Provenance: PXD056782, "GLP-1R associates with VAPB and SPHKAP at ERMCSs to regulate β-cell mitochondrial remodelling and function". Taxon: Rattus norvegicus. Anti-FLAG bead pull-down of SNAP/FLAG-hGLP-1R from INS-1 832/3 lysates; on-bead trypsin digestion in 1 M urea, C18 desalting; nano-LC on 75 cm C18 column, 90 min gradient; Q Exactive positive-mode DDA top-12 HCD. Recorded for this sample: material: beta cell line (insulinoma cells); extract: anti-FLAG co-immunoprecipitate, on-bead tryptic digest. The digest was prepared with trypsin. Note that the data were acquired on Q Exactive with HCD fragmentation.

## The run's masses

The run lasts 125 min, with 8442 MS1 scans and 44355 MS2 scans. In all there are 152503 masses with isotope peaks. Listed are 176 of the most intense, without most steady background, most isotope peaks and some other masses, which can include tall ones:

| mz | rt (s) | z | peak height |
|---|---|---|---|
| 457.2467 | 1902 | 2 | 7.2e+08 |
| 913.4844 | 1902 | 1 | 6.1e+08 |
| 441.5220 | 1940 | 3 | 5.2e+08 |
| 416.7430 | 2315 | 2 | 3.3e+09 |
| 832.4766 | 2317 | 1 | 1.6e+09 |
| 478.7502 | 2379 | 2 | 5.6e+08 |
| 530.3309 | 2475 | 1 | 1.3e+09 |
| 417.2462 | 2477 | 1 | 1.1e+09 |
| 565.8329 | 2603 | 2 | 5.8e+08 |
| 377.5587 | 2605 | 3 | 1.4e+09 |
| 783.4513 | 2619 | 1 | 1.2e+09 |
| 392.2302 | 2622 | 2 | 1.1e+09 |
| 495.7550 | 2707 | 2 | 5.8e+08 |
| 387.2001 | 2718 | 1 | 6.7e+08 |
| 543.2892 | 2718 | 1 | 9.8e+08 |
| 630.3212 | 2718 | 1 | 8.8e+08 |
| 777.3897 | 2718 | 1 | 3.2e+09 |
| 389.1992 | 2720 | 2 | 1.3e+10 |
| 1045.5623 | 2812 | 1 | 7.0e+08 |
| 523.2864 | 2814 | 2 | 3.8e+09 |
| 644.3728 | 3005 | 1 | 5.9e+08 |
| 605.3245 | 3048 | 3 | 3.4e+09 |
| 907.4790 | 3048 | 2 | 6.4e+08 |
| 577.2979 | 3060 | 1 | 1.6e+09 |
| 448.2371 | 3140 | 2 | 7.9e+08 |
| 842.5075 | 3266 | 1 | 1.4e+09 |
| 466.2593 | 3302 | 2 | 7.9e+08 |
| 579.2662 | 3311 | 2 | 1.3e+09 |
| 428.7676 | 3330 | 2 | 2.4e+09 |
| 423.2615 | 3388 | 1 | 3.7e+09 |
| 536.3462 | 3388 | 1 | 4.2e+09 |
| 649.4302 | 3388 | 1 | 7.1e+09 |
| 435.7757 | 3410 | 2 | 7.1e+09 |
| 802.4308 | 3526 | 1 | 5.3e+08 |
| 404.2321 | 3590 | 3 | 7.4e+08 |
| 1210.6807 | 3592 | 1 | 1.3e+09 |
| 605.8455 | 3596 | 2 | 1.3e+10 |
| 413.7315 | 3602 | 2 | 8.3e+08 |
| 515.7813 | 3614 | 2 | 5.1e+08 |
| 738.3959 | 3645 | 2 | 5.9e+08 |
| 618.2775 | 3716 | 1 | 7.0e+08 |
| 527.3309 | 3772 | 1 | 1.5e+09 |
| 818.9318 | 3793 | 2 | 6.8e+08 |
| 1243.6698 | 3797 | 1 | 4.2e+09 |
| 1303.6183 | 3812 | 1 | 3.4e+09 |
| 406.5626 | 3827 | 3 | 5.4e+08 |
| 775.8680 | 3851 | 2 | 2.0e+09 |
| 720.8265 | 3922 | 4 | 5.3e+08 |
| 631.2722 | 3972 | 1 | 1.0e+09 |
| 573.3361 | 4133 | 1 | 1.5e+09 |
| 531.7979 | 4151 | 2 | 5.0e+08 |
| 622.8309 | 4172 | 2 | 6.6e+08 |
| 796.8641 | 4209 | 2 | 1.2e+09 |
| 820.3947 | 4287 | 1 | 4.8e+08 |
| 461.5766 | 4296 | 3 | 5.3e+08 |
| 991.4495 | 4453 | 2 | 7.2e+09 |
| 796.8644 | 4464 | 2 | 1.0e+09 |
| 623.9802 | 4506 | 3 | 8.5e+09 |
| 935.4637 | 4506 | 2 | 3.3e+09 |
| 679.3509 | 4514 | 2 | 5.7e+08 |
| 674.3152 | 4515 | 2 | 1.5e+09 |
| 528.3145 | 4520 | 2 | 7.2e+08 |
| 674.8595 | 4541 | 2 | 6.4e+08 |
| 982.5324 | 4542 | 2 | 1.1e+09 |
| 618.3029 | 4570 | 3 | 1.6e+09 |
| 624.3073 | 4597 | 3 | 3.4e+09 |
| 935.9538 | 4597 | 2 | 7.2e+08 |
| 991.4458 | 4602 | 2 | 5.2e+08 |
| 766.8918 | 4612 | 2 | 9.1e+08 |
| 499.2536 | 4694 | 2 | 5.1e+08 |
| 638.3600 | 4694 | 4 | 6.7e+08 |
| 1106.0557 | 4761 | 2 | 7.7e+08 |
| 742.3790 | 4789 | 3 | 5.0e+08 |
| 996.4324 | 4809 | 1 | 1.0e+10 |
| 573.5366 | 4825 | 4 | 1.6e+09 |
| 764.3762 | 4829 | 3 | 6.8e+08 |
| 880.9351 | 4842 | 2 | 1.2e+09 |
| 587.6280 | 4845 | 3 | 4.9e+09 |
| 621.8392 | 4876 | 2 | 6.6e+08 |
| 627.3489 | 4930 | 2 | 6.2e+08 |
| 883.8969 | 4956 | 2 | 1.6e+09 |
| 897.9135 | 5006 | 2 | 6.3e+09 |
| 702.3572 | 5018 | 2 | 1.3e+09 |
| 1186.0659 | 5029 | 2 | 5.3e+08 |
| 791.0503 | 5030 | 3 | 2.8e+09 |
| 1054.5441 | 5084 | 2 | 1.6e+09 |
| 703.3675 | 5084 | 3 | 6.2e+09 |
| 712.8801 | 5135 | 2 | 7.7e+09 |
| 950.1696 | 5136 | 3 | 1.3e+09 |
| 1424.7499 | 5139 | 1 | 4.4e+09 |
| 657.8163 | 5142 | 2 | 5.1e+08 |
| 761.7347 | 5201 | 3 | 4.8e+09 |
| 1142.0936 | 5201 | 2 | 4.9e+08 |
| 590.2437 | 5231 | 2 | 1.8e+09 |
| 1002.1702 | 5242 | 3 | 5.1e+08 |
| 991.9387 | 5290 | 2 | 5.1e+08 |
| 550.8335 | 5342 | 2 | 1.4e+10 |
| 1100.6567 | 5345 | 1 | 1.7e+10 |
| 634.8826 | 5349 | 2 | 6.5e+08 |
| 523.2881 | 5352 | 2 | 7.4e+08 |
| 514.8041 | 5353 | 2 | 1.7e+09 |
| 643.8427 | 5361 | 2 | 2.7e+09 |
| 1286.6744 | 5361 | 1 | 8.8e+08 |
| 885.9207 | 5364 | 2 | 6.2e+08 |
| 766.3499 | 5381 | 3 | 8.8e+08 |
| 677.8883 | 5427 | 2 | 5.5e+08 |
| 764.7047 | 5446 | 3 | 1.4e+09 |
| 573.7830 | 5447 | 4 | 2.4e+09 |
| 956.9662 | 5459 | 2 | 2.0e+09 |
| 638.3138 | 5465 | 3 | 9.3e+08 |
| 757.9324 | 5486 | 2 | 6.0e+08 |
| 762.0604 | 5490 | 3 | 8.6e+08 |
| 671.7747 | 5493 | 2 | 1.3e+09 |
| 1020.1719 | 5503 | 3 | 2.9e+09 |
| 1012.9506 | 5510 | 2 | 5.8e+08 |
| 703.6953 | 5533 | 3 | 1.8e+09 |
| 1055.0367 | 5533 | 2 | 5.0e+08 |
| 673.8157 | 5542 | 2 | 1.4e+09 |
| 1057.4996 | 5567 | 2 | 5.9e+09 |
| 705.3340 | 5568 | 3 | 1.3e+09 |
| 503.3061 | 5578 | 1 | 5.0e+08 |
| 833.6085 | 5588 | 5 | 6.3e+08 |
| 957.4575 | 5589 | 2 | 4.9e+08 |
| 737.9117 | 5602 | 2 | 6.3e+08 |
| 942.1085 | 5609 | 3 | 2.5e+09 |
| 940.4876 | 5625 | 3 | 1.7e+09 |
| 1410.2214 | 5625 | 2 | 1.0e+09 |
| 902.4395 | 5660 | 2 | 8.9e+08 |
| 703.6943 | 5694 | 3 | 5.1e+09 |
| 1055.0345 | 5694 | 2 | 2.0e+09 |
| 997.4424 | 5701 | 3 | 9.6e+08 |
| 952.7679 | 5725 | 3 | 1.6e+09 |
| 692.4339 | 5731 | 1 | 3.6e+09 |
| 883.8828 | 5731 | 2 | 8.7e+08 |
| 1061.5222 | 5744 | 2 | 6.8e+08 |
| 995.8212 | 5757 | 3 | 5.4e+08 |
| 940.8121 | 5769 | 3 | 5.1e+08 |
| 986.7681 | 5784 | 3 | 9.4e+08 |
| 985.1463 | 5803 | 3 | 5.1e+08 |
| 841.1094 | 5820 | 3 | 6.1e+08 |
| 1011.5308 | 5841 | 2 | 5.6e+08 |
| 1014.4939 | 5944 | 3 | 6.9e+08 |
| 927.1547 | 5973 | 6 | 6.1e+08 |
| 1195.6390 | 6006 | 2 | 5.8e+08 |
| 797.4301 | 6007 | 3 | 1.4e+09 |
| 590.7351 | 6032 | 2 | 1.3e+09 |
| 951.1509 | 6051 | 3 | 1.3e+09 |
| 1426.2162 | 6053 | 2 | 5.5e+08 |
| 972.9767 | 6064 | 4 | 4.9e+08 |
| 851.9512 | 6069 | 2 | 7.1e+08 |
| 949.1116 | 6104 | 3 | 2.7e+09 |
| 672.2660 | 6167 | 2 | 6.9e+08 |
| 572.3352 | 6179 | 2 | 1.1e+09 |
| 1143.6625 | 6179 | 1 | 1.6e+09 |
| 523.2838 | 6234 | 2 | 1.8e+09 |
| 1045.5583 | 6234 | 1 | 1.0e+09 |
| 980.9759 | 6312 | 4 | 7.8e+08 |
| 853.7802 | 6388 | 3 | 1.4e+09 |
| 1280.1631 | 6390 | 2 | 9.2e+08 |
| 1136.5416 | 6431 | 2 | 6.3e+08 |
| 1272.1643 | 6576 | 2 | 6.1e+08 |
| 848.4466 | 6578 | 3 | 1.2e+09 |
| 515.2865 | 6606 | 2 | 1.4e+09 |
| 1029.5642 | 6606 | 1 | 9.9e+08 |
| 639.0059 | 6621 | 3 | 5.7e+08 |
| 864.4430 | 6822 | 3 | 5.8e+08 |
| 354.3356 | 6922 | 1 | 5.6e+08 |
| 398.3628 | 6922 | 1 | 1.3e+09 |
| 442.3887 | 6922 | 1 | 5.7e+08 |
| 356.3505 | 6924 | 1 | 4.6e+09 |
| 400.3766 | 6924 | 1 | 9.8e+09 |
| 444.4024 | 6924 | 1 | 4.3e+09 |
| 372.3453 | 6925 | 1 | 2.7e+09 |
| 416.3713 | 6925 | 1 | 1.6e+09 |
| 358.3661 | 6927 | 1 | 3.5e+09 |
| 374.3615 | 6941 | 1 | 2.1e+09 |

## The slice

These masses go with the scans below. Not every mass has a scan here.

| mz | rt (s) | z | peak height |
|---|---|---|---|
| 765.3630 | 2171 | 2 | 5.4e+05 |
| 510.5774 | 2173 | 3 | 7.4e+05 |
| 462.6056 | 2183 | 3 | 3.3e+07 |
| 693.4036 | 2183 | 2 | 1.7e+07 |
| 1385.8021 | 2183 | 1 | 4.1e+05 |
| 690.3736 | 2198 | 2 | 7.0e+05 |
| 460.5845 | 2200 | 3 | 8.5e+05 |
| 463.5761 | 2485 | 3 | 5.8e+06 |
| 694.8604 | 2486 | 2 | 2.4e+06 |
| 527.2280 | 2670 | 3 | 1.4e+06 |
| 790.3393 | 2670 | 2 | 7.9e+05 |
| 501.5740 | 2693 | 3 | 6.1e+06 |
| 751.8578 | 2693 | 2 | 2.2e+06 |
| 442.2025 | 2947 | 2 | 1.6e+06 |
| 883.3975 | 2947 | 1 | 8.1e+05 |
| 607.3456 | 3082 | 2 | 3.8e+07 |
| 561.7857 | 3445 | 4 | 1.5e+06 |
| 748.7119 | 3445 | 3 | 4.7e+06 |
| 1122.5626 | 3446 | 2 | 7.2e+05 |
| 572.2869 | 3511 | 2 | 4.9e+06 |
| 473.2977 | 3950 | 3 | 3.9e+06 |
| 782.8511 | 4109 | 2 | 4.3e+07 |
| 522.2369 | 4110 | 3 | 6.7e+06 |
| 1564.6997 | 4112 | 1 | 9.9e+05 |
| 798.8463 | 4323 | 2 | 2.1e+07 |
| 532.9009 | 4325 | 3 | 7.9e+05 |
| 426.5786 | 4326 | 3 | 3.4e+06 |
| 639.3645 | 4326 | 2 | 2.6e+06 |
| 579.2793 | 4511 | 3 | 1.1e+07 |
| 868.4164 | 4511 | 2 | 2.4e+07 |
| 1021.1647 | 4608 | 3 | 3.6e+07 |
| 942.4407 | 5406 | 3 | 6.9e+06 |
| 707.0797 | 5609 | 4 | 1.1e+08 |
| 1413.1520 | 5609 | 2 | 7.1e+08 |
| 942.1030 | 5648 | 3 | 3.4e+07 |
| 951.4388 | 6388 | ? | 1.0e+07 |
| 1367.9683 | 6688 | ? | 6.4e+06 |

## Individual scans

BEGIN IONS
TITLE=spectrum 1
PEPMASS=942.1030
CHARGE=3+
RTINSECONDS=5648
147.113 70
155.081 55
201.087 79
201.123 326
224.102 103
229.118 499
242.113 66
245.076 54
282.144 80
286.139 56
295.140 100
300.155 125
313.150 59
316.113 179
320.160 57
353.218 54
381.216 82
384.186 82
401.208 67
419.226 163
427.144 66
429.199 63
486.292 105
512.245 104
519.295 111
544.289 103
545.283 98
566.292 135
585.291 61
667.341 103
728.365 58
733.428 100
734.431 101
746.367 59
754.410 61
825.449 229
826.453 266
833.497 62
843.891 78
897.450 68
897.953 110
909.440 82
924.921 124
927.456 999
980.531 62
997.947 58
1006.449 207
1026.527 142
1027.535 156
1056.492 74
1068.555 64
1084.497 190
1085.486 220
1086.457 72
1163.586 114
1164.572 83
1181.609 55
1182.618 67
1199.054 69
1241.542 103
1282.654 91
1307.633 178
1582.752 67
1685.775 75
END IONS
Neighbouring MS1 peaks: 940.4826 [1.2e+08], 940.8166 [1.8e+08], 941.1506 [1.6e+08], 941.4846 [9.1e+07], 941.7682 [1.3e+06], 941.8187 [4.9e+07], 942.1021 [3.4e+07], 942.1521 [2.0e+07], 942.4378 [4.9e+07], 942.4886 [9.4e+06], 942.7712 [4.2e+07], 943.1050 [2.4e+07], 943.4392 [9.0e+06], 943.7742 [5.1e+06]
Match: VEAEDVGVYYCAN(+0.98)LQELPYTFGGGTK
P(correct): 55%
Next best: VEAEDVGVYYCANLQ(+0.98)ELPYTFGGGTK (confidence 25%)
The peaks do not settle the modification site.
Marked peaks (top candidate):
y1+ 147.113
a2+ 201.123
b2+ 229.118
b3-H2O+ 282.144
b3+ 300.155
int(AED) 316.113
int(GVY) 320.160
y5+ 419.226
b4+ 429.199
y6+ 566.292
y11++ 585.291
y7+ 667.341
y9-H2O+ 909.440
y9+ 927.456

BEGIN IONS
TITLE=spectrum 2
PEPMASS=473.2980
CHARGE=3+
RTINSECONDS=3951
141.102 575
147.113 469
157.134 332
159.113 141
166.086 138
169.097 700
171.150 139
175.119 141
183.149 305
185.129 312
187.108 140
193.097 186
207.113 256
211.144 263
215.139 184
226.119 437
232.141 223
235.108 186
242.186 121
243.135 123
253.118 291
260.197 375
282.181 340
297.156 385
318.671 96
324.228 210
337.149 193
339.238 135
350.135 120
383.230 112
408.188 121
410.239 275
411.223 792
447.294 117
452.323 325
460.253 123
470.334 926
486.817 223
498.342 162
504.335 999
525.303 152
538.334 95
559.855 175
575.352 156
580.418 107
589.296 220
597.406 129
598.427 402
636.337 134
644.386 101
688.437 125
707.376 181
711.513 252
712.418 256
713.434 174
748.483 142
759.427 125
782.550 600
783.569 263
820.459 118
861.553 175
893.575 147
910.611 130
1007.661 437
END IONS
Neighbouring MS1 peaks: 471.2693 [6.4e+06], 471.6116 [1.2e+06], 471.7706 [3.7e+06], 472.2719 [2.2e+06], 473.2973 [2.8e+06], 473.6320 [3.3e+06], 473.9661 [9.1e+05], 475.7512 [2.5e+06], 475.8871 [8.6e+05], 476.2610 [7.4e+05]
Match: PALEPQAIKPILK
P(correct): 99%
Marked peaks:
a2+ 141.102
y1+ 147.113
int(AL-CO) 157.134
b2+ 169.097
int(PI-CO) 183.149
int(AL) 185.129
int(PI) 211.144
int(LE-CO) 215.139
int(PQ) 226.119
y2-H2O+ 242.186
int(LE) 243.135
y2+ 260.197
b3+ 282.181
int(PQA) 297.156
int(PIL) 324.228
int(IKP) 339.238
a4+ 383.230
int(PQAI) 410.239
b4+ 411.223
y8-NH3++ 447.294
y4-H2O+ 452.323
y4+ 470.334
y9++ 504.335
int(PQAIK) 538.334
y10-H2O++ 559.855
y5+ 598.427
b6+ 636.337
b7+ 707.376
y6+ 711.513
y7+ 782.550
b8+ 820.459
y8-NH3+ 893.575
y8+ 910.611
y9+ 1007.661

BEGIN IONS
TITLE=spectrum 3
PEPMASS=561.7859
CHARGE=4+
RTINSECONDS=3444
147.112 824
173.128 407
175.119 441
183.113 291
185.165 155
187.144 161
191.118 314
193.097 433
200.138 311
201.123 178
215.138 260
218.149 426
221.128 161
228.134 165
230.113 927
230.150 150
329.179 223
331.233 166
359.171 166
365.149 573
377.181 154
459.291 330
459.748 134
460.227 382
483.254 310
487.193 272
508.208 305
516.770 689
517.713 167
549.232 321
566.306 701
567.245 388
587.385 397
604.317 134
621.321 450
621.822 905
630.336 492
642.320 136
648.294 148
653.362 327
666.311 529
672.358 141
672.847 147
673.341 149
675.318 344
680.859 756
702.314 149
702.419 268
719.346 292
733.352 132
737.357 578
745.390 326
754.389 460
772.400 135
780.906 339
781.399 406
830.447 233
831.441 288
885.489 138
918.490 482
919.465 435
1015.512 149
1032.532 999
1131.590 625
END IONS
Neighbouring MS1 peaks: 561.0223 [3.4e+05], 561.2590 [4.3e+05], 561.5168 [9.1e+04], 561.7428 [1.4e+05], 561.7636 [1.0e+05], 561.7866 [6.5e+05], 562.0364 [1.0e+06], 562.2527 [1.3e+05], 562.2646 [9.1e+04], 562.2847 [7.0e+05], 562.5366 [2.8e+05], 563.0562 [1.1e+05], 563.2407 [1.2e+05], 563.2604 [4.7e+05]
Match: KTC(+31.99)TTVAFTQVNSEDKGALAK
P(correct): 90%
Marked peaks:
y1+ 147.112
y2-H2O+ 200.138
y2-NH3+ 201.123
y2+ 218.149
int(QV) 228.134
int(TQ) 230.113
b2+ 230.150
y3+ 331.233
int(FTQ-H2O) 359.171
b3+ 365.149
int(FTQ) 377.181
y5+ 459.291
y9++ 459.748
y10++ 516.770
b5-H2O+ 549.232
y11++ 566.306
b5+ 567.245
y6+ 587.385
y12-H2O++ 621.321
y12-NH3++ 621.822
y12++ 630.336
b6-H2O+ 648.294
b6+ 666.311
y13++ 680.859
y7+ 702.419
b7-H2O+ 719.346
b7+ 737.357
y14-H2O++ 745.390
y14++ 754.389
y15-H2O++ 780.906
y15-NH3++ 781.399
y16-H2O++ 830.447
y9+ 918.490
y10-NH3+ 1015.512
y10+ 1032.532
y11+ 1131.590

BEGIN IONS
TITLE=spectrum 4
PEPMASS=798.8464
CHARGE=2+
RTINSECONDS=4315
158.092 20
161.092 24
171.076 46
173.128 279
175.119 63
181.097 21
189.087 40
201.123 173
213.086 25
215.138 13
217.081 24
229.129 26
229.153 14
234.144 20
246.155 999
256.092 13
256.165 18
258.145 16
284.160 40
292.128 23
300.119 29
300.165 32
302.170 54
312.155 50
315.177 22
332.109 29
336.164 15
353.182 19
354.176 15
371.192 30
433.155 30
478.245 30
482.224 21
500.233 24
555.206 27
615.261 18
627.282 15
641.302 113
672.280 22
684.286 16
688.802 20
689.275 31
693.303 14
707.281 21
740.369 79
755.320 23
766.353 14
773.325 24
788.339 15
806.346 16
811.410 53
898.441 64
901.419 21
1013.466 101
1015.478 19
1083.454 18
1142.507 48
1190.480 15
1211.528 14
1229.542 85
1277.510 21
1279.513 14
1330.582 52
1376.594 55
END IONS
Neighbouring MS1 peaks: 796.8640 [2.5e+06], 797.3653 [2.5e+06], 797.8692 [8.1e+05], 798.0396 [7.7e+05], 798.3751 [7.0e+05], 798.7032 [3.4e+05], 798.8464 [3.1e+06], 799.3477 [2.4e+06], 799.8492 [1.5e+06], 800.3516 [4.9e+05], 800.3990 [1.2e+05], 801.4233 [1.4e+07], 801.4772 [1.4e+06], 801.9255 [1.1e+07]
Match: SLTSEDSAVYYC(+31.99)AR
P(correct): 85%
Marked peaks:
y1-NH3+ 158.092
int(TS-CO) 161.092
int(TS-H2O) 171.076
a2+ 173.128
y1+ 175.119
int(TS) 189.087
b2+ 201.123
int(LT) 215.138
int(SE) 217.081
y2-NH3+ 229.129
y2+ 246.155
int(SAV) 258.145
b3-H2O+ 284.160
b3+ 302.170
int(SED) 332.109
b4-H2O+ 371.192
int(TSED) 433.155
b5-H2O+ 500.233
b6-H2O+ 615.261
y5+ 707.281
b8-H2O+ 773.325
y6+ 806.346
y10-H2O+ 1190.480
y11-H2O+ 1277.510

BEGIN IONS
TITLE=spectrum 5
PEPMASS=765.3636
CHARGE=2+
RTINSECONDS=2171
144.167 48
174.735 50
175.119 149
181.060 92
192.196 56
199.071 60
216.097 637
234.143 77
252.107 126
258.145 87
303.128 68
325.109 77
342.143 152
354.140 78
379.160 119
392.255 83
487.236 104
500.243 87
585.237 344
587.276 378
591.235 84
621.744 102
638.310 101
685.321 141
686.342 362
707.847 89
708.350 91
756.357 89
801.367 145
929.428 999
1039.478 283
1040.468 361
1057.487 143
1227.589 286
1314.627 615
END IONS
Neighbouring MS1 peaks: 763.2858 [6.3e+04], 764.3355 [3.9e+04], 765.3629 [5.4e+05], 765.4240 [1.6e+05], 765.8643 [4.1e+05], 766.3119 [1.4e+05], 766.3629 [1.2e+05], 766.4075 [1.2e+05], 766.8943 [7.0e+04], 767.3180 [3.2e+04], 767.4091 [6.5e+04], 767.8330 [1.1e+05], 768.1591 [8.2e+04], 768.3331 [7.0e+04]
Match: SQSGLQGADVSHESK
P(correct): 99%
Marked peaks:
b2-NH3+ 199.071
b2+ 216.097
y2+ 234.143
int(SGL) 258.145
b3+ 303.128
b4-H2O+ 342.143
int(SHE) 354.140
y4+ 500.243
y5+ 587.276
y6+ 686.342
precursor-H2O++ 756.357
y7+ 801.367
y9+ 929.428
y10-H2O+ 1039.478
y10-NH3+ 1040.468
y10+ 1057.487
y12+ 1227.589
y13+ 1314.627

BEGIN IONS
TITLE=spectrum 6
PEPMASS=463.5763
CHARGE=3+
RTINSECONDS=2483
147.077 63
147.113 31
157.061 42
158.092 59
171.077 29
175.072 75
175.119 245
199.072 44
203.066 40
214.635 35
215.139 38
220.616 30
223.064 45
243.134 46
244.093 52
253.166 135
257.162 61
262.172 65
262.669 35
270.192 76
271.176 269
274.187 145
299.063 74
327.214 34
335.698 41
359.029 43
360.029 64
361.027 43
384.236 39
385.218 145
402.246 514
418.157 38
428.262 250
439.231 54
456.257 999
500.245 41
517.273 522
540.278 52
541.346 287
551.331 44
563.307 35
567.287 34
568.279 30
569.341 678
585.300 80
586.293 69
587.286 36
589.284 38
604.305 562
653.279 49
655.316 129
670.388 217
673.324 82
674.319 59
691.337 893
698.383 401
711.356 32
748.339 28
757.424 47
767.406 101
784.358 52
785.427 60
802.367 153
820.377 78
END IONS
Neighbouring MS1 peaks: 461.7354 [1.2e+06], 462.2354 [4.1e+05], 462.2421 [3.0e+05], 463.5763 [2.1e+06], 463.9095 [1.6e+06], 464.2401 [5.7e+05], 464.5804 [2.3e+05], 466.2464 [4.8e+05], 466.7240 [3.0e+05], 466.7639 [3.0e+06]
Match: LRGELESSDQVR
P(correct): 99%
Marked peaks:
int(SS-CO) 147.077
int(SS-H2O) 157.061
y1-NH3+ 158.092
int(SS) 175.072
y1+ 175.119
int(SD) 203.066
int(EL-CO) 215.139
int(EL) 243.134
int(DQ) 244.093
b2-NH3+ 253.166
y2-NH3+ 257.162
b2+ 270.192
y2+ 274.187
b3+ 327.214
y3-H2O+ 384.236
y3-NH3+ 385.218
y3+ 402.246
int(SSDQ) 418.157
a4+ 428.262
b4-NH3+ 439.231
b4+ 456.257
y4-NH3+ 500.245
y4+ 517.273
a5+ 541.346
b5-H2O+ 551.331
b5+ 569.341
y5-H2O+ 586.293
y5+ 604.305
a6+ 670.388
y6-H2O+ 673.324
y6+ 691.337
b6+ 698.383
b7-H2O+ 767.406
y7-H2O+ 802.367
y7+ 820.377

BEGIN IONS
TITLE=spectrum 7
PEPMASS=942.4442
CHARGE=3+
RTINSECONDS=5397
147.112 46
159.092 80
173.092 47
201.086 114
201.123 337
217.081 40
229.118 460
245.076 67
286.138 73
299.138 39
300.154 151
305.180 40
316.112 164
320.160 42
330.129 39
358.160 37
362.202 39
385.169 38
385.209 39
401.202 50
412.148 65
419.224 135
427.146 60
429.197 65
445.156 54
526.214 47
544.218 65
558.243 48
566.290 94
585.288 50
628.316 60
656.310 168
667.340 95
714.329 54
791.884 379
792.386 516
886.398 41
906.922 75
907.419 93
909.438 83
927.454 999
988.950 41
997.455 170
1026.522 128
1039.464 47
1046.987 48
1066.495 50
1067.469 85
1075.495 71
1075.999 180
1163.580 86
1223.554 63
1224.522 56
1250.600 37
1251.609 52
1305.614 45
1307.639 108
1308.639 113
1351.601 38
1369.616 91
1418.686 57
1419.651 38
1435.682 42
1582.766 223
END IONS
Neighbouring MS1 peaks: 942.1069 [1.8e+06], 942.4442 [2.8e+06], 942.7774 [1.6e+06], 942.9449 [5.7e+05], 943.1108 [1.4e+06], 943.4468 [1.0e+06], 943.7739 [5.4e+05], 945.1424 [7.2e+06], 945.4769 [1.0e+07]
Match: VEAEDVGVYYCANLQELPYTFGGGTK as its M+2 isotope
P(correct): 70%
Next best: VEAEDVGVYYCAN(+0.98)LQELPYTFGGGTK as its M+1 isotope (confidence 15%)
The 1 Da shift has two readings: isotope or deamidation.
Marked peaks (top candidate):
y1+ 147.112
y4-NH3++ 173.092
a2+ 201.123
b2+ 229.118
b3+ 300.154
y3+ 305.180
int(AED) 316.112
int(GVY) 320.160
int(EAE) 330.129
y4+ 362.202
a4+ 401.202
y5+ 419.224
b4+ 429.197
int(EAED) 445.156
b5-H2O+ 526.214
b5+ 544.218
y6+ 566.290
y11++ 585.288
y7+ 667.340
y9-H2O+ 909.438
y9+ 927.454

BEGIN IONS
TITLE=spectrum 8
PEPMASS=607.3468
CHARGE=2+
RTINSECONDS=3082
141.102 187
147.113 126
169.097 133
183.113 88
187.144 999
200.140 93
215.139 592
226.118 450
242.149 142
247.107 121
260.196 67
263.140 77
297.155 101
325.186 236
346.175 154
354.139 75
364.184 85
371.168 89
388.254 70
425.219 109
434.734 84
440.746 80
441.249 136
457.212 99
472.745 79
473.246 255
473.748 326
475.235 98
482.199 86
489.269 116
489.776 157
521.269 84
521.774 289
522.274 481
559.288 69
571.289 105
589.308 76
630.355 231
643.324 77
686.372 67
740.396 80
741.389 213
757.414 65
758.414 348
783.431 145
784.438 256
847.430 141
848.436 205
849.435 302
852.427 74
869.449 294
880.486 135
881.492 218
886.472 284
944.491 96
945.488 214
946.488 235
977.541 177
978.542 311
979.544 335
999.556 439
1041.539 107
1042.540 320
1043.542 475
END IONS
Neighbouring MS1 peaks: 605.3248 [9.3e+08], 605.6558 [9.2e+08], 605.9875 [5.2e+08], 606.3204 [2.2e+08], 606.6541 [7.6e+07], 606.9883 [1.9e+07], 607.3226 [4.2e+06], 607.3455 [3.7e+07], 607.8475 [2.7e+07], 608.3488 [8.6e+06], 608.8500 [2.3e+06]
Match: TLLQQNQQLK
P(correct): 99%
Marked peaks:
y1+ 147.113
a2+ 187.144
b2+ 215.139
y2+ 260.196
int(QQN) 371.168
y3+ 388.254
y5+ 630.355
y6-NH3+ 741.389
y6+ 758.414
y7-NH3+ 869.449
y7+ 886.472
y8+ 999.556

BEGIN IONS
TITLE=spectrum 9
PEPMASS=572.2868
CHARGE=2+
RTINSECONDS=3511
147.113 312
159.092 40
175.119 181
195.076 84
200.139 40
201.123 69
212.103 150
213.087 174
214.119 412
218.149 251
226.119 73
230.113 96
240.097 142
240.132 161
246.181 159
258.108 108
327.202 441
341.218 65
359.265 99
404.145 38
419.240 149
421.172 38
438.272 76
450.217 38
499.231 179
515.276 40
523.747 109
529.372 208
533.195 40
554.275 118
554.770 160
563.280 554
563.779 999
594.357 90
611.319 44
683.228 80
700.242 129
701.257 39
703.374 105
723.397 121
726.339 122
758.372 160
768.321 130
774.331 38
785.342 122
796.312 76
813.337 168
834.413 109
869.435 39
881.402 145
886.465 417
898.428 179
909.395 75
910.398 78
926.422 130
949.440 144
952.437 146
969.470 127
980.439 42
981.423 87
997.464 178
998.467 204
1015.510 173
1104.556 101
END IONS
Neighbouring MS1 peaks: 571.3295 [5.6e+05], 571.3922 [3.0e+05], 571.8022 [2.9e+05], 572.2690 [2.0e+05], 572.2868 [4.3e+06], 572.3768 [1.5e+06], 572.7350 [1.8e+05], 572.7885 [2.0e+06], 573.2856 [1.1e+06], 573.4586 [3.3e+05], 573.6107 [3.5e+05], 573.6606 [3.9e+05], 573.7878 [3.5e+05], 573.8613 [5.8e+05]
Match: QMYRM(+15.99)SLAK
P(correct): 35%
Next best: QM(+15.99)YRMSLAK (confidence 5%)
The peaks do not settle the modification site.
Marked peaks (top candidate):
y1+ 147.113
y2-H2O+ 200.139
y2-NH3+ 201.123
y2+ 218.149
b8++ 499.231
precursor-H2O++ 563.280
precursor-NH3++ 563.779
a6+ 785.342
b6-NH3+ 796.312
b6+ 813.337
a7+ 898.428
b7-NH3+ 909.395
b7-NH3+ isotope 910.398
b7+ 926.422
a8+ 969.470
b8-NH3+ 980.439
b8+ 997.464
y8-NH3+ 998.467
y8+ 1015.510

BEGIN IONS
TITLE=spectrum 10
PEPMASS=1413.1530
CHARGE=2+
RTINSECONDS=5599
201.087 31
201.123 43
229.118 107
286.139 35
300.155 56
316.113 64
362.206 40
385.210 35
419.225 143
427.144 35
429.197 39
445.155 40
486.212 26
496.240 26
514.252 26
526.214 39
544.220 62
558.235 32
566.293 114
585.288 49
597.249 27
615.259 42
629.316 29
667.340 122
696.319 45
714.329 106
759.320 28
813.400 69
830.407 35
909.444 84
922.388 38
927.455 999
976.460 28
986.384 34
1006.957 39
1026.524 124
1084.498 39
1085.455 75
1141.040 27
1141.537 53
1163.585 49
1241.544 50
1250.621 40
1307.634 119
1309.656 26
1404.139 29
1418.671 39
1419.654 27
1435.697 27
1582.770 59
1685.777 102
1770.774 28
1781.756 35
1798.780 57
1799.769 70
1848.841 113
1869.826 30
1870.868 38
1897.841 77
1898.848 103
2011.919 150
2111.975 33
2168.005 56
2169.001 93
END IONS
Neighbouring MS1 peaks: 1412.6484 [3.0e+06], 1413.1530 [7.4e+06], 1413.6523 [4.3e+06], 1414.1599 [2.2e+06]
Match: VEAEDVGVYYCAN(+0.98)LQELPYTFGGGTK as its M+1 isotope
P(correct): 65%
Next best: VEAEDVGVYYCANLQ(+0.98)ELPYTFGGGTK as its M+1 isotope (confidence 25%)
Marked peaks (top candidate):
int(EA) 201.087
a2+ 201.123
b2+ 229.118
b3+ 300.155
int(AED) 316.113
y4+ 362.206
y5+ 419.225
b4+ 429.197
int(EAED) 445.155
b5-H2O+ 526.214
b5+ 544.220
y6+ 566.293
y7+ 667.340
y8+ 830.407
y9-H2O+ 909.444
y9+ 927.455
y21++ 1141.040
y21++ isotope 1141.537
precursor-NH3++ 1404.139
b17+ 1897.841
b17+ isotope 1898.848

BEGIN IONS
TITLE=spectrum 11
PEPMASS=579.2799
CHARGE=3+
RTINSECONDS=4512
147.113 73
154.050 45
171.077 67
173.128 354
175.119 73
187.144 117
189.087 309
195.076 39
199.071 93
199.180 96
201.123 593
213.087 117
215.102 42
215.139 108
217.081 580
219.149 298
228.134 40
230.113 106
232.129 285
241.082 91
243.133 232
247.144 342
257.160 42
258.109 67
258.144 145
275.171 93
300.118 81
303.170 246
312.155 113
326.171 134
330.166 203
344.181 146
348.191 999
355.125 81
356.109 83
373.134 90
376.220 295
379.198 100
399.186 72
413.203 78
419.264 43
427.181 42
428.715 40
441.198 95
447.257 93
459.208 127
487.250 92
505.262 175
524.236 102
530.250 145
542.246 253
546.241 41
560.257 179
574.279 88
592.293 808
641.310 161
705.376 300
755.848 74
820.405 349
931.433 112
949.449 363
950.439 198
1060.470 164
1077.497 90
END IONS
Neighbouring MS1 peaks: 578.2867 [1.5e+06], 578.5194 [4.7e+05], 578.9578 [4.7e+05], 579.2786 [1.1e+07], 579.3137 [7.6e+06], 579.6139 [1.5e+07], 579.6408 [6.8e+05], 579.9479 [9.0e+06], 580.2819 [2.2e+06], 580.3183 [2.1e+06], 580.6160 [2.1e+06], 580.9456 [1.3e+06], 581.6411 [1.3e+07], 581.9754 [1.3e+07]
Match: SELETVQEDLSETQK
P(correct): 99%
Marked peaks:
y1+ 147.113
int(TV-CO) 173.128
a2+ 189.087
b2-H2O+ 199.071
int(TV) 201.123
int(EL-CO) 215.139
b2+ 217.081
int(VQ) 228.134
int(TQ) 230.113
int(EL) 243.133
y2-H2O+ 257.160
int(QE) 258.109
y2-NH3+ 258.144
y2+ 275.171
b3-H2O+ 312.155
int(LET-H2O) 326.171
b3+ 330.166
int(LET) 344.181
int(QED-H2O) 355.125
int(QED) 373.134
y3+ 376.220
b4-H2O+ 441.198
b4+ 459.208
y4-H2O+ 487.250
y4+ 505.262
y9-H2O++ 530.250
b5-H2O+ 542.246
b5+ 560.257
y5-H2O+ 574.279
y5+ 592.293
b6-H2O+ 641.310
y6+ 705.376
y7+ 820.405
y8-H2O+ 931.433
y8+ 949.449
y9-NH3+ 1060.470
y9+ 1077.497

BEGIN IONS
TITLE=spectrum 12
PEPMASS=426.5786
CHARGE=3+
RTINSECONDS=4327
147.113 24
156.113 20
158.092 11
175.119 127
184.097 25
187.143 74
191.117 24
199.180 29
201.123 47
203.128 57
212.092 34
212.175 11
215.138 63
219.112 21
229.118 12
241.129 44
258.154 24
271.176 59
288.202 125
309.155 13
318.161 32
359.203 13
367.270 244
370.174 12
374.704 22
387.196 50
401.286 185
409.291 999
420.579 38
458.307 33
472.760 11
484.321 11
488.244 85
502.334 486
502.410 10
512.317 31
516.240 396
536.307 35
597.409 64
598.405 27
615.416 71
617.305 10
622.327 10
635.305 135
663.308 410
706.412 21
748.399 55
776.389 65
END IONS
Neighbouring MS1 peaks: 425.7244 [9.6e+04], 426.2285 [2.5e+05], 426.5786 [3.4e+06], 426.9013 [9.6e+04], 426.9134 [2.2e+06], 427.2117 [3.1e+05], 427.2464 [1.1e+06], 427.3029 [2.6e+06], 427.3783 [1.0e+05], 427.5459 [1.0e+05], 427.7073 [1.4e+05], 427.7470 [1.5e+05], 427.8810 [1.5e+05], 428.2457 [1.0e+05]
Match: TREEFLTLIR
P(correct): 99%
Marked peaks:
y1-NH3+ 158.092
y1+ 175.119
int(LT-CO) 187.143
int(LT) 215.138
b2-NH3+ 241.129
b2+ 258.154
y2-NH3+ 271.176
y2+ 288.202
a3+ 359.203
b3-NH3+ 370.174
b3+ 387.196
y3+ 401.286
y4-H2O+ 484.321
a4+ 488.244
y4+ 502.334
b4+ 516.240
y5-H2O+ 597.409
y5+ 615.416
b5+ 663.308
a6+ 748.399
b6+ 776.389

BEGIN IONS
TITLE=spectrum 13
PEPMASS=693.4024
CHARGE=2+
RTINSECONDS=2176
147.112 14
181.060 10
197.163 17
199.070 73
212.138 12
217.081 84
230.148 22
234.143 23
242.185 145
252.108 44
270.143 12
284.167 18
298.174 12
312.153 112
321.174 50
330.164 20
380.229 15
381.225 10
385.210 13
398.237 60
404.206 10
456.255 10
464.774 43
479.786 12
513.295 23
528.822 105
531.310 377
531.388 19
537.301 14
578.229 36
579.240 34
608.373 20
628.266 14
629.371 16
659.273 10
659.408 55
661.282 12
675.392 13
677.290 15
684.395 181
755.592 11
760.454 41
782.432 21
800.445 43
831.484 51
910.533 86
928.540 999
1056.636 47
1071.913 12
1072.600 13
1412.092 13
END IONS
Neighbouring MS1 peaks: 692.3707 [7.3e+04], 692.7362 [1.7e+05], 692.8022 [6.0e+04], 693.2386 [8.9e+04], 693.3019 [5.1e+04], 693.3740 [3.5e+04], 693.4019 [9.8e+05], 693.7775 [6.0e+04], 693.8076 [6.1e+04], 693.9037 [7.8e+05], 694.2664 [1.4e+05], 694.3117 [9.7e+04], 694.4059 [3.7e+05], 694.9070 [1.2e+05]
Match: ESLKPATKPLSSK
P(correct): 99%
Marked peaks:
y1+ 147.112
b2-H2O+ 199.070
int(TK-H2O) 212.138
b2+ 217.081
int(TK) 230.148
y2+ 234.143
int(LK) 242.185
int(PAT) 270.143
int(PLS) 298.174
b3-H2O+ 312.153
y3+ 321.174
b3+ 330.164
int(KPAT) 398.237
y9++ 464.774
y5-H2O+ 513.295
y10++ 528.822
y5+ 531.310
b5-H2O+ 537.301
int(PATKPL) 608.373
y6+ 659.408
precursor-H2O++ 684.395
y7+ 760.454
y8+ 831.484
y9-H2O+ 910.533
y9+ 928.540
y10+ 1056.636

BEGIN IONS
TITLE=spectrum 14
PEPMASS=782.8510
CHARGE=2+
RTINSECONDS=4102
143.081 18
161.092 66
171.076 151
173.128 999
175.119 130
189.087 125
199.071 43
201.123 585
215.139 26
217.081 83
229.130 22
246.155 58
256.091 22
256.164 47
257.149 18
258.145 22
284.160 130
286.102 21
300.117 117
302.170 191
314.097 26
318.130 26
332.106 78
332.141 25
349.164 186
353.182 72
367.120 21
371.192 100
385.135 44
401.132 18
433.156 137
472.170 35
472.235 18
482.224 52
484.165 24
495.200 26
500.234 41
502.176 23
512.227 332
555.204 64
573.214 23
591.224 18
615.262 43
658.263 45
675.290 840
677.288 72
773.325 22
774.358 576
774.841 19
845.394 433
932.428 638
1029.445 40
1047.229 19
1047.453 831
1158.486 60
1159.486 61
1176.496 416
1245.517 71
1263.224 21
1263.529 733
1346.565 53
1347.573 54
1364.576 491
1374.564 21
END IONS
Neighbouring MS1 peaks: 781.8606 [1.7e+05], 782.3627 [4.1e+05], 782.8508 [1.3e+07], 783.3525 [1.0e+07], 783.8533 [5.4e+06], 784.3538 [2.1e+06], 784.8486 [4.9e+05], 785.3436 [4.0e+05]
Compared with scan 4, the neutral mass is about 31.99 Da lighter. Recurring here: that scan's b2+, b3+, y1+ and y2+. Moved by the same mass: that scan's y5+ to 675.290, y6+ to 774.358.
Match: SLTSEDSAVYYCAR
P(correct): 99%
Marked peaks:
int(TS-CO) 161.092
int(TS-H2O) 171.076
a2+ 173.128
y1+ 175.119
int(TS) 189.087
int(SE-H2O) 199.071
b2+ 201.123
int(LT) 215.139
int(SE) 217.081
y2-NH3+ 229.130
y2+ 246.155
int(SAV) 258.145
b3-H2O+ 284.160
int(TSE-H2O) 300.117
b3+ 302.170
int(SED-H2O) 314.097
int(TSE) 318.130
int(SED) 332.106
y3-NH3+ 332.141
y3+ 349.164
b4-H2O+ 371.192
int(TSED) 433.156
y4-NH3+ 495.200
b5-H2O+ 500.234
y4+ 512.227
b6-H2O+ 615.262
y5-NH3+ 658.263
y5+ 675.290
b8-H2O+ 773.325
y6+ 774.358
y7+ 845.394
y8+ 932.428
y9-H2O+ 1029.445
y9+ 1047.453
y10-H2O+ 1158.486
y10-H2O+ isotope 1159.486
y10+ 1176.496
y11-H2O+ 1245.517
y11+ 1263.529
y12-H2O+ 1346.565
y12-H2O+ isotope 1347.573
y12+ 1364.576

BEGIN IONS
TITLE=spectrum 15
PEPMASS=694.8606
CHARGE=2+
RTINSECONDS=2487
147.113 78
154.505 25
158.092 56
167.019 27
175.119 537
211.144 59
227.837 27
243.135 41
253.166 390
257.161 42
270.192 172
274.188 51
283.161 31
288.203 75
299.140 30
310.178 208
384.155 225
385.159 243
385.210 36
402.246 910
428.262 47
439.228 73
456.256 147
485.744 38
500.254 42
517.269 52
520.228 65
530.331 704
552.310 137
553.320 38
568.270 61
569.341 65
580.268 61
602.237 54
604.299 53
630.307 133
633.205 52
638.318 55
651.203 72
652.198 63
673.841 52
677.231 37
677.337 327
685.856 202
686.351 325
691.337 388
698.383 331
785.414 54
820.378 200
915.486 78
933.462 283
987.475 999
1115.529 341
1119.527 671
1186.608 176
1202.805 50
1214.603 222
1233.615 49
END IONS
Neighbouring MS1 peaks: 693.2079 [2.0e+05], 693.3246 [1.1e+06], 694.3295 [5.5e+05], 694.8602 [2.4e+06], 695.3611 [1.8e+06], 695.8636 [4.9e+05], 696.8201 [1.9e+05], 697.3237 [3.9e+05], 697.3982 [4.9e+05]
Same neutral mass as scan 6, at another charge and at about the same time. Recurring here: that scan's b6+, y1+, y2+, y3+, y4+, y5+, y6+ and y7+.
Match: LRGELESSDQVR
P(correct): 99%
Marked peaks:
y1-NH3+ 158.092
y1+ 175.119
int(EL) 243.135
b2-NH3+ 253.166
y2-NH3+ 257.161
b2+ 270.192
y2+ 274.188
y3+ 402.246
a4+ 428.262
b4-NH3+ 439.228
b4+ 456.256
y4+ 517.269
b5-NH3+ 552.310
b5+ 569.341
y5+ 604.299
y11++ 638.318
precursor-H2O++ 685.856
precursor-NH3++ 686.351
y6+ 691.337
b6+ 698.383
b7+ 785.414
y7+ 820.378
y8+ 933.462
b9+ 987.475
b10+ 1115.529
y10+ 1119.527
a11+ 1186.608
b11+ 1214.603

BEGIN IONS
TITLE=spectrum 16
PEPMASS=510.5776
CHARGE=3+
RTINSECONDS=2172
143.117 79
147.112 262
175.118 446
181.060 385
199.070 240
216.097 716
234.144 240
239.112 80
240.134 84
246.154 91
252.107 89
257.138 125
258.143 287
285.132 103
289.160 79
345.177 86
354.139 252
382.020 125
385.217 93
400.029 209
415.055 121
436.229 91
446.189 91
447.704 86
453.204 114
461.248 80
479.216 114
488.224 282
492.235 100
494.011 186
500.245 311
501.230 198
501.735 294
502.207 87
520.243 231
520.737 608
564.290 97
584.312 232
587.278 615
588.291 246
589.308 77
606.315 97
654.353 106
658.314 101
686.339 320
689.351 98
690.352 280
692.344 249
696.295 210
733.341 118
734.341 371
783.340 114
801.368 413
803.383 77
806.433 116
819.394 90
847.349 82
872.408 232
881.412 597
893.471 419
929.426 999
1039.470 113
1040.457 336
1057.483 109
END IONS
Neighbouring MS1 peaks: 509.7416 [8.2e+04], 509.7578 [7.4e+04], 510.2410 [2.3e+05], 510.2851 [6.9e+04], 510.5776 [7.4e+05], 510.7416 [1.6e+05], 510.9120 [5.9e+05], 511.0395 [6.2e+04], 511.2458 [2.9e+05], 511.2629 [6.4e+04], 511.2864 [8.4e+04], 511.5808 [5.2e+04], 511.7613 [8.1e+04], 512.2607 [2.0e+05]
Same neutral mass as scan 5, in a different charge state and at about the same time. Recurring here: that scan's b2+, y2+, y4+, y5+, y6+, y7+, y9+ and y10+.
Match: SQSGLQGADVSHESK
P(correct): 99%
Marked peaks:
y1+ 147.112
b2-NH3+ 199.070
b2+ 216.097
y2+ 234.144
int(SGL-H2O) 240.134
int(SGL) 258.143
y5-H2O++ 285.132
y3-H2O+ 345.177
int(SHE) 354.139
int(VSHE) 453.204
y4+ 500.245
y10-H2O++ 520.243
y10-NH3++ 520.737
y5+ 587.278
b7+ 658.314
y6+ 686.339
y7+ 801.368
y8+ 872.408
y9+ 929.426
y10-H2O+ 1039.470
y10-NH3+ 1040.457
y10+ 1057.483

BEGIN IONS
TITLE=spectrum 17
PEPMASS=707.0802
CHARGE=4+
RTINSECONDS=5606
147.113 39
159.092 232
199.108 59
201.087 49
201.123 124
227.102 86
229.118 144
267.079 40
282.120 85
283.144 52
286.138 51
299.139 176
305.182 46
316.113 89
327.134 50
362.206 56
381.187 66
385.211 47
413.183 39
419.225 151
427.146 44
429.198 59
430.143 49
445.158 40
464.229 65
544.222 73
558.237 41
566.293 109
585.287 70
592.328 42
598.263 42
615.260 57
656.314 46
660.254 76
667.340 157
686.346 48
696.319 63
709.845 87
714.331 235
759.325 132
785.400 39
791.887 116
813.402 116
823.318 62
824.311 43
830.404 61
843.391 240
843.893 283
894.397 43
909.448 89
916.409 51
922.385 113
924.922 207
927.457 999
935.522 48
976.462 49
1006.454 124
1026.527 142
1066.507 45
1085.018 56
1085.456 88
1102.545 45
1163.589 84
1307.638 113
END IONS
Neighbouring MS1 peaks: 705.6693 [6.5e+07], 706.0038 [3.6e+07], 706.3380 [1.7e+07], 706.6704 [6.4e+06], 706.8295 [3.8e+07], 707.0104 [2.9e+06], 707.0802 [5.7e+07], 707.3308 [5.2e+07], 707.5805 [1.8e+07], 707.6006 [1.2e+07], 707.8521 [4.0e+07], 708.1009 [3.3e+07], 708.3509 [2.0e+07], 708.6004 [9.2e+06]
Match: VEAEDVGVYYCAN(+0.98)LQELPYTFGGGTK as its M+1 isotope
P(correct): 65%
Next best: VEAEDVGVYYCANLQ(+0.98)ELPYTFGGGTK as its M+1 isotope (confidence 20%)
Marked peaks (top candidate):
y1+ 147.113
a2+ 201.123
b2+ 229.118
y3+ 305.182
int(AED) 316.113
y4+ 362.206
y5+ 419.225
b4+ 429.198
int(YYC) 430.143
int(EAED) 445.158
y9++ 464.229
b5+ 544.222
y6+ 566.293
y7+ 667.340
y8+ 830.404
y9-H2O+ 909.448
y9+ 927.457

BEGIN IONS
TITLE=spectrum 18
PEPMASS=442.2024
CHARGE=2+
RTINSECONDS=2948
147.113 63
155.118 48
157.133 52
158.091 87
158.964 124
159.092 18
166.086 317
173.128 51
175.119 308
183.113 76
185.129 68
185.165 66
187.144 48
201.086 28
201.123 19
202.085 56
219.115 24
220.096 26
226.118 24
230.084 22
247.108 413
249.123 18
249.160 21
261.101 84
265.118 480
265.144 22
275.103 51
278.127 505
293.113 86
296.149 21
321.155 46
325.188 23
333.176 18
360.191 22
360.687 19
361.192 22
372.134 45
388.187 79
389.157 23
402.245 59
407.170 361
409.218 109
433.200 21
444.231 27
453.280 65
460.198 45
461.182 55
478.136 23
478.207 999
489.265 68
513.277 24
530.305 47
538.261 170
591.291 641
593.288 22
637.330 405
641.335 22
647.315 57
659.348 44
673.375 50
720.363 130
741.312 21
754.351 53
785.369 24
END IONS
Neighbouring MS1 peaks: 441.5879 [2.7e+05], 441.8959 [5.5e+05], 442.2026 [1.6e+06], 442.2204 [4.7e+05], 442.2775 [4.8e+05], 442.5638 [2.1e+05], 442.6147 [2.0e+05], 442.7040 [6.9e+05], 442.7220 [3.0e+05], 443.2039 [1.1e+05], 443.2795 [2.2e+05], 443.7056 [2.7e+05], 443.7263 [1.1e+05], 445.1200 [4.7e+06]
Match: EYLAECR
P(correct): 99%
Marked peaks:
int(LA-CO) 157.133
y1-NH3+ 158.091
y1+ 175.119
int(LA) 185.129
int(AE) 201.086
y2-NH3+ 261.101
a2+ 265.118
b2-H2O+ 275.103
y2+ 278.127
b2+ 293.113
y5++ 296.149
b3-H2O+ 388.187
y3-H2O+ 389.157
y3+ 407.170
precursor-H2O++ 433.200
y4-H2O+ 460.198
y4-NH3+ 461.182
y4+ 478.207
y5+ 591.291
y6+ 754.351

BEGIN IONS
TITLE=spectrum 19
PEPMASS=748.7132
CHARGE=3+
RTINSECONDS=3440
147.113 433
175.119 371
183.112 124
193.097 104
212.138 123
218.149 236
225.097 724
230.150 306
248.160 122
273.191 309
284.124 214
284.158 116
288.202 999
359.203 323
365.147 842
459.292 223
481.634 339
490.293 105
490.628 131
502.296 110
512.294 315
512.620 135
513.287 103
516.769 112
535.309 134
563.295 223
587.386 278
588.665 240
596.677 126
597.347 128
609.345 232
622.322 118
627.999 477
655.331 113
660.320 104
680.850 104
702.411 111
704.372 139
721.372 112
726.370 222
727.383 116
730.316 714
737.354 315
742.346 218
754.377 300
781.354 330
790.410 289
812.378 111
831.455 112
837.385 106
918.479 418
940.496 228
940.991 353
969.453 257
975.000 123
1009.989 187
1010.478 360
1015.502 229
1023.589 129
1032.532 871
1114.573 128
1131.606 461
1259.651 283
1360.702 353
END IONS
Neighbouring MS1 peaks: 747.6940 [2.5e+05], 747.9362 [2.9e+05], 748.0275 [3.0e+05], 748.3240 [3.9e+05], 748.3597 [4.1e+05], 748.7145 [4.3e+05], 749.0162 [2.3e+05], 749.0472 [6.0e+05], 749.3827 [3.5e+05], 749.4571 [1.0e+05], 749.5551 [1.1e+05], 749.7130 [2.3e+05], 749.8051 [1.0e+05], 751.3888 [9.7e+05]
The same neutral mass as scan 3, in a different charge state and at about the same time. Shared peaks include scan 3's y6+, y7+, y9+, y10+, y10++, y11+, y13++ and y14++.
Match: KTC(+31.99)TTVAFTQVNSEDKGALAK
P(correct): 85%
Marked peaks:
y1+ 147.113
b2-H2O+ 212.138
y2+ 218.149
b2+ 230.150
b5++ 284.124
b3+ 365.147
y5+ 459.292
y10++ 516.769
y6+ 587.386
y13++ 680.850
y7+ 702.411
b7+ 737.354
y14++ 754.377
y8+ 831.455
y9+ 918.479
y18++ 940.496
y18++ isotope 940.991
y10-NH3+ 1015.502
y10+ 1032.532
y11-NH3+ 1114.573
y11+ 1131.606
y12+ 1259.651
y13+ 1360.702

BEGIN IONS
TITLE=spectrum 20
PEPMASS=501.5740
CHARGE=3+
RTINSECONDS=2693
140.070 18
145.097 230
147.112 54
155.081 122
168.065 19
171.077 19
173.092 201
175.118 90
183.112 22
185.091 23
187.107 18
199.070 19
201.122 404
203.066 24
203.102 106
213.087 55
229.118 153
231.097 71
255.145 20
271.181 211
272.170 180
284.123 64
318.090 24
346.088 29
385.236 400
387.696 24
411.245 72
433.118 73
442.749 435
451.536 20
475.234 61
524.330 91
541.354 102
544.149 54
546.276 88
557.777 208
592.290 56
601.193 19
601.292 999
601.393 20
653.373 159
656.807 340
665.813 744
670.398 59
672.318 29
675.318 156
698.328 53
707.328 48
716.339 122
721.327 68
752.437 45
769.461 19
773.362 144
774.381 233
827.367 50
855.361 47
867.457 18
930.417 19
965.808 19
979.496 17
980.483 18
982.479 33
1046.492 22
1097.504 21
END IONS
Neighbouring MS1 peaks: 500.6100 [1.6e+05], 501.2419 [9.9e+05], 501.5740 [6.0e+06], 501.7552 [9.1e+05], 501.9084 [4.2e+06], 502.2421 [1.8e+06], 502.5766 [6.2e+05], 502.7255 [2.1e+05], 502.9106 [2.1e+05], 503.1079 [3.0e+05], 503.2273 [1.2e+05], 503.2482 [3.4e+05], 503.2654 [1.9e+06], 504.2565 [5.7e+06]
Match: ATESDDDVELRPR
P(correct): 99%
Marked peaks:
a2+ 145.097
b2-H2O+ 155.081
b2+ 173.092
y1+ 175.118
int(VE-CO) 201.122
int(SD) 203.066
int(TE-CO) 203.102
int(TE-H2O) 213.087
int(VE) 229.118
int(TE) 231.097
y2-NH3+ 255.145
y4++ 271.181
y2+ 272.170
b3-H2O+ 284.123
int(SDD) 318.090
int(DDD) 346.088
y6++ 385.236
y3-NH3+ 411.245
int(SDDD) 433.118
y7++ 442.749
y4-NH3+ 524.330
y4+ 541.354
y9++ 557.777
y10-H2O++ 592.290
y10++ 601.292
y5-NH3+ 653.373
y11-H2O++ 656.807
y11++ 665.813
y5+ 670.398
y12-H2O++ 707.328
y12++ 716.339
y6-NH3+ 752.437
y6+ 769.461
y7-NH3+ 867.457

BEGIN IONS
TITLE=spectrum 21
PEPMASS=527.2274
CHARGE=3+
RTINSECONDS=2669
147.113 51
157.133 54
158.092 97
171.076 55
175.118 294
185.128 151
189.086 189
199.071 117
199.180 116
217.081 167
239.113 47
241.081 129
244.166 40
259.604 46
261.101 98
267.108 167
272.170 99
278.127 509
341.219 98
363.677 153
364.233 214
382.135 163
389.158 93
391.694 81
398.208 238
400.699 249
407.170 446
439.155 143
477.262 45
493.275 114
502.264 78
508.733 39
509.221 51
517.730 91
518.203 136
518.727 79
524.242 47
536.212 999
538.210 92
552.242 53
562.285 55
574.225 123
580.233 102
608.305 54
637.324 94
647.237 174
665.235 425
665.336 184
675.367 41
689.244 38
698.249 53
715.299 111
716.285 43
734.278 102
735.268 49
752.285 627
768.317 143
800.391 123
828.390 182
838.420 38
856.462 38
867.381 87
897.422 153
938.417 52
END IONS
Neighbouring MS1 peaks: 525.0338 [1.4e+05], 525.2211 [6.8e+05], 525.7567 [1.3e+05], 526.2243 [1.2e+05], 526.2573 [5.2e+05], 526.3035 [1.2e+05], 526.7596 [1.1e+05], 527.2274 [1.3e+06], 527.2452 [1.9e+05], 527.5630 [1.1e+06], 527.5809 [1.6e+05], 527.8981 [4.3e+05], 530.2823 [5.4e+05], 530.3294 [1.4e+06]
Match: IIHEDGYSEEECR
P(correct): 99%
Marked peaks:
y1-NH3+ 158.092
y1+ 175.118
int(SE-CO) 189.086
int(SE-H2O) 199.071
a2+ 199.180
int(SE) 217.081
int(HE-CO) 239.113
y4-H2O++ 259.604
y2-NH3+ 261.101
int(HE) 267.108
y2+ 278.127
b3+ 364.233
int(HED) 382.135
y3-H2O+ 389.158
y3+ 407.170
int(HEDG) 439.155
b4+ 493.275
y4-H2O+ 518.203
y4+ 536.212
b5+ 608.305
y6-H2O+ 734.278
y6+ 752.285
a7+ 800.391
b7+ 828.390

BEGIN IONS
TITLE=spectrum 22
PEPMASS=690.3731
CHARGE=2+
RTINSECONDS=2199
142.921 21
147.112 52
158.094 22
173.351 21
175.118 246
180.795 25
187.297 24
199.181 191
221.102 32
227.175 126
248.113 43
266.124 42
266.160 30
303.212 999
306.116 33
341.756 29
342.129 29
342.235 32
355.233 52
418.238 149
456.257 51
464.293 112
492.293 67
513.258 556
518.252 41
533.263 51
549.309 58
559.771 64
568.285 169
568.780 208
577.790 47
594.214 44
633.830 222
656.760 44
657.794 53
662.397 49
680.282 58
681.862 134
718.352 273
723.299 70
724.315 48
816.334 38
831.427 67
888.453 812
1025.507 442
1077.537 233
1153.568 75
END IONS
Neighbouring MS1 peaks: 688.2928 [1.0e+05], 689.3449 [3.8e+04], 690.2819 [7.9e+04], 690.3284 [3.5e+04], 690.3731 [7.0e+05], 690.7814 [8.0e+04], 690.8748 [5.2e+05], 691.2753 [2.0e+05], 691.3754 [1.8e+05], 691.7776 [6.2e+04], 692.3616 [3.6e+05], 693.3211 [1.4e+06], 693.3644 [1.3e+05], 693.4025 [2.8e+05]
Match: LLQHGINADDKR
P(correct): 99%
Marked peaks:
y1-NH3+ 158.094
y1+ 175.118
a2+ 199.181
b2+ 227.175
int(QH) 266.124
y2+ 303.212
b3+ 355.233
y3+ 418.238
a4+ 464.293
b4+ 492.293
y9++ 513.258
y4+ 533.263
b5+ 549.309
y10-H2O++ 568.285
y10-NH3++ 568.780
y11++ 633.830
b6+ 662.397
precursor-NH3++ 681.862
y6+ 718.352
y7+ 831.427
y8+ 888.453
y9+ 1025.507
b10+ 1077.537
y10+ 1153.568

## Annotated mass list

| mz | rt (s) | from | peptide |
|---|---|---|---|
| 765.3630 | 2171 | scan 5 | SQSGLQGADVSHESK |
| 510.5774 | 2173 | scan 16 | SQSGLQGADVSHESK |
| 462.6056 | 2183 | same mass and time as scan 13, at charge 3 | ESLKPATKPLSSK |
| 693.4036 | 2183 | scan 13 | ESLKPATKPLSSK |
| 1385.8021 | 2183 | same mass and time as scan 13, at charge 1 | ESLKPATKPLSSK |
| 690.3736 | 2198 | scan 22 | LLQHGINADDKR |
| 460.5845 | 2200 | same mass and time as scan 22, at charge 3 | LLQHGINADDKR |
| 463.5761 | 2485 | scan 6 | LRGELESSDQVR |
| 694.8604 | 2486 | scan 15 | LRGELESSDQVR |
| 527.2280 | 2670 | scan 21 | IIHEDGYSEEECR |
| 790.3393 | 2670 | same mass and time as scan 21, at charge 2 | IIHEDGYSEEECR |
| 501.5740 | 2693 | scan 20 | ATESDDDVELRPR |
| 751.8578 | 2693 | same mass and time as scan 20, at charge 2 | ATESDDDVELRPR |
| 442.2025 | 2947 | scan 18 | EYLAECR |
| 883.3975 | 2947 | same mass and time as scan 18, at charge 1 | EYLAECR |
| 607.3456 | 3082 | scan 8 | TLLQQNQQLK |
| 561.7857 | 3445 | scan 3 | KTC(+31.99)TTVAFTQVNSEDKGALAK |
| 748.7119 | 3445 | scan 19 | KTC(+31.99)TTVAFTQVNSEDKGALAK |
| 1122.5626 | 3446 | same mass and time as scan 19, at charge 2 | KTC(+31.99)TTVAFTQVNSEDKGALAK |
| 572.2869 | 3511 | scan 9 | QMYRM(+15.99)SLAK (only a guess) |
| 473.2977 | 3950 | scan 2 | PALEPQAIKPILK |
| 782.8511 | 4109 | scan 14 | SLTSEDSAVYYCAR |
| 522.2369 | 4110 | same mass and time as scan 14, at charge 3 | SLTSEDSAVYYCAR |
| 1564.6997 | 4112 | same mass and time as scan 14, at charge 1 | SLTSEDSAVYYCAR |
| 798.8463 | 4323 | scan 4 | SLTSEDSAVYYC(+31.99)AR |
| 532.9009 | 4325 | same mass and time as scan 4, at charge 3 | SLTSEDSAVYYC(+31.99)AR |
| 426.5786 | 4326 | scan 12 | TREEFLTLIR |
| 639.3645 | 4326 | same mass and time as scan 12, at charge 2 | TREEFLTLIR |
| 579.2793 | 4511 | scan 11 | SELETVQEDLSETQK |
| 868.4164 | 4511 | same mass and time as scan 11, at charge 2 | SELETVQEDLSETQK |
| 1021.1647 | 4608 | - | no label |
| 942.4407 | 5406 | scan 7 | VEAEDVGVYYCANLQELPYTFGGGTK as its M+2 isotope (uncertain) |
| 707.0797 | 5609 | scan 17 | VEAEDVGVYYCAN(+0.98)LQELPYTFGGGTK as its M+1 isotope (uncertain) |
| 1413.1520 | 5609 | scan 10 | VEAEDVGVYYCAN(+0.98)LQELPYTFGGGTK as its M+1 isotope (uncertain) |
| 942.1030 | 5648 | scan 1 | VEAEDVGVYYCAN(+0.98)LQELPYTFGGGTK (site uncertain) |
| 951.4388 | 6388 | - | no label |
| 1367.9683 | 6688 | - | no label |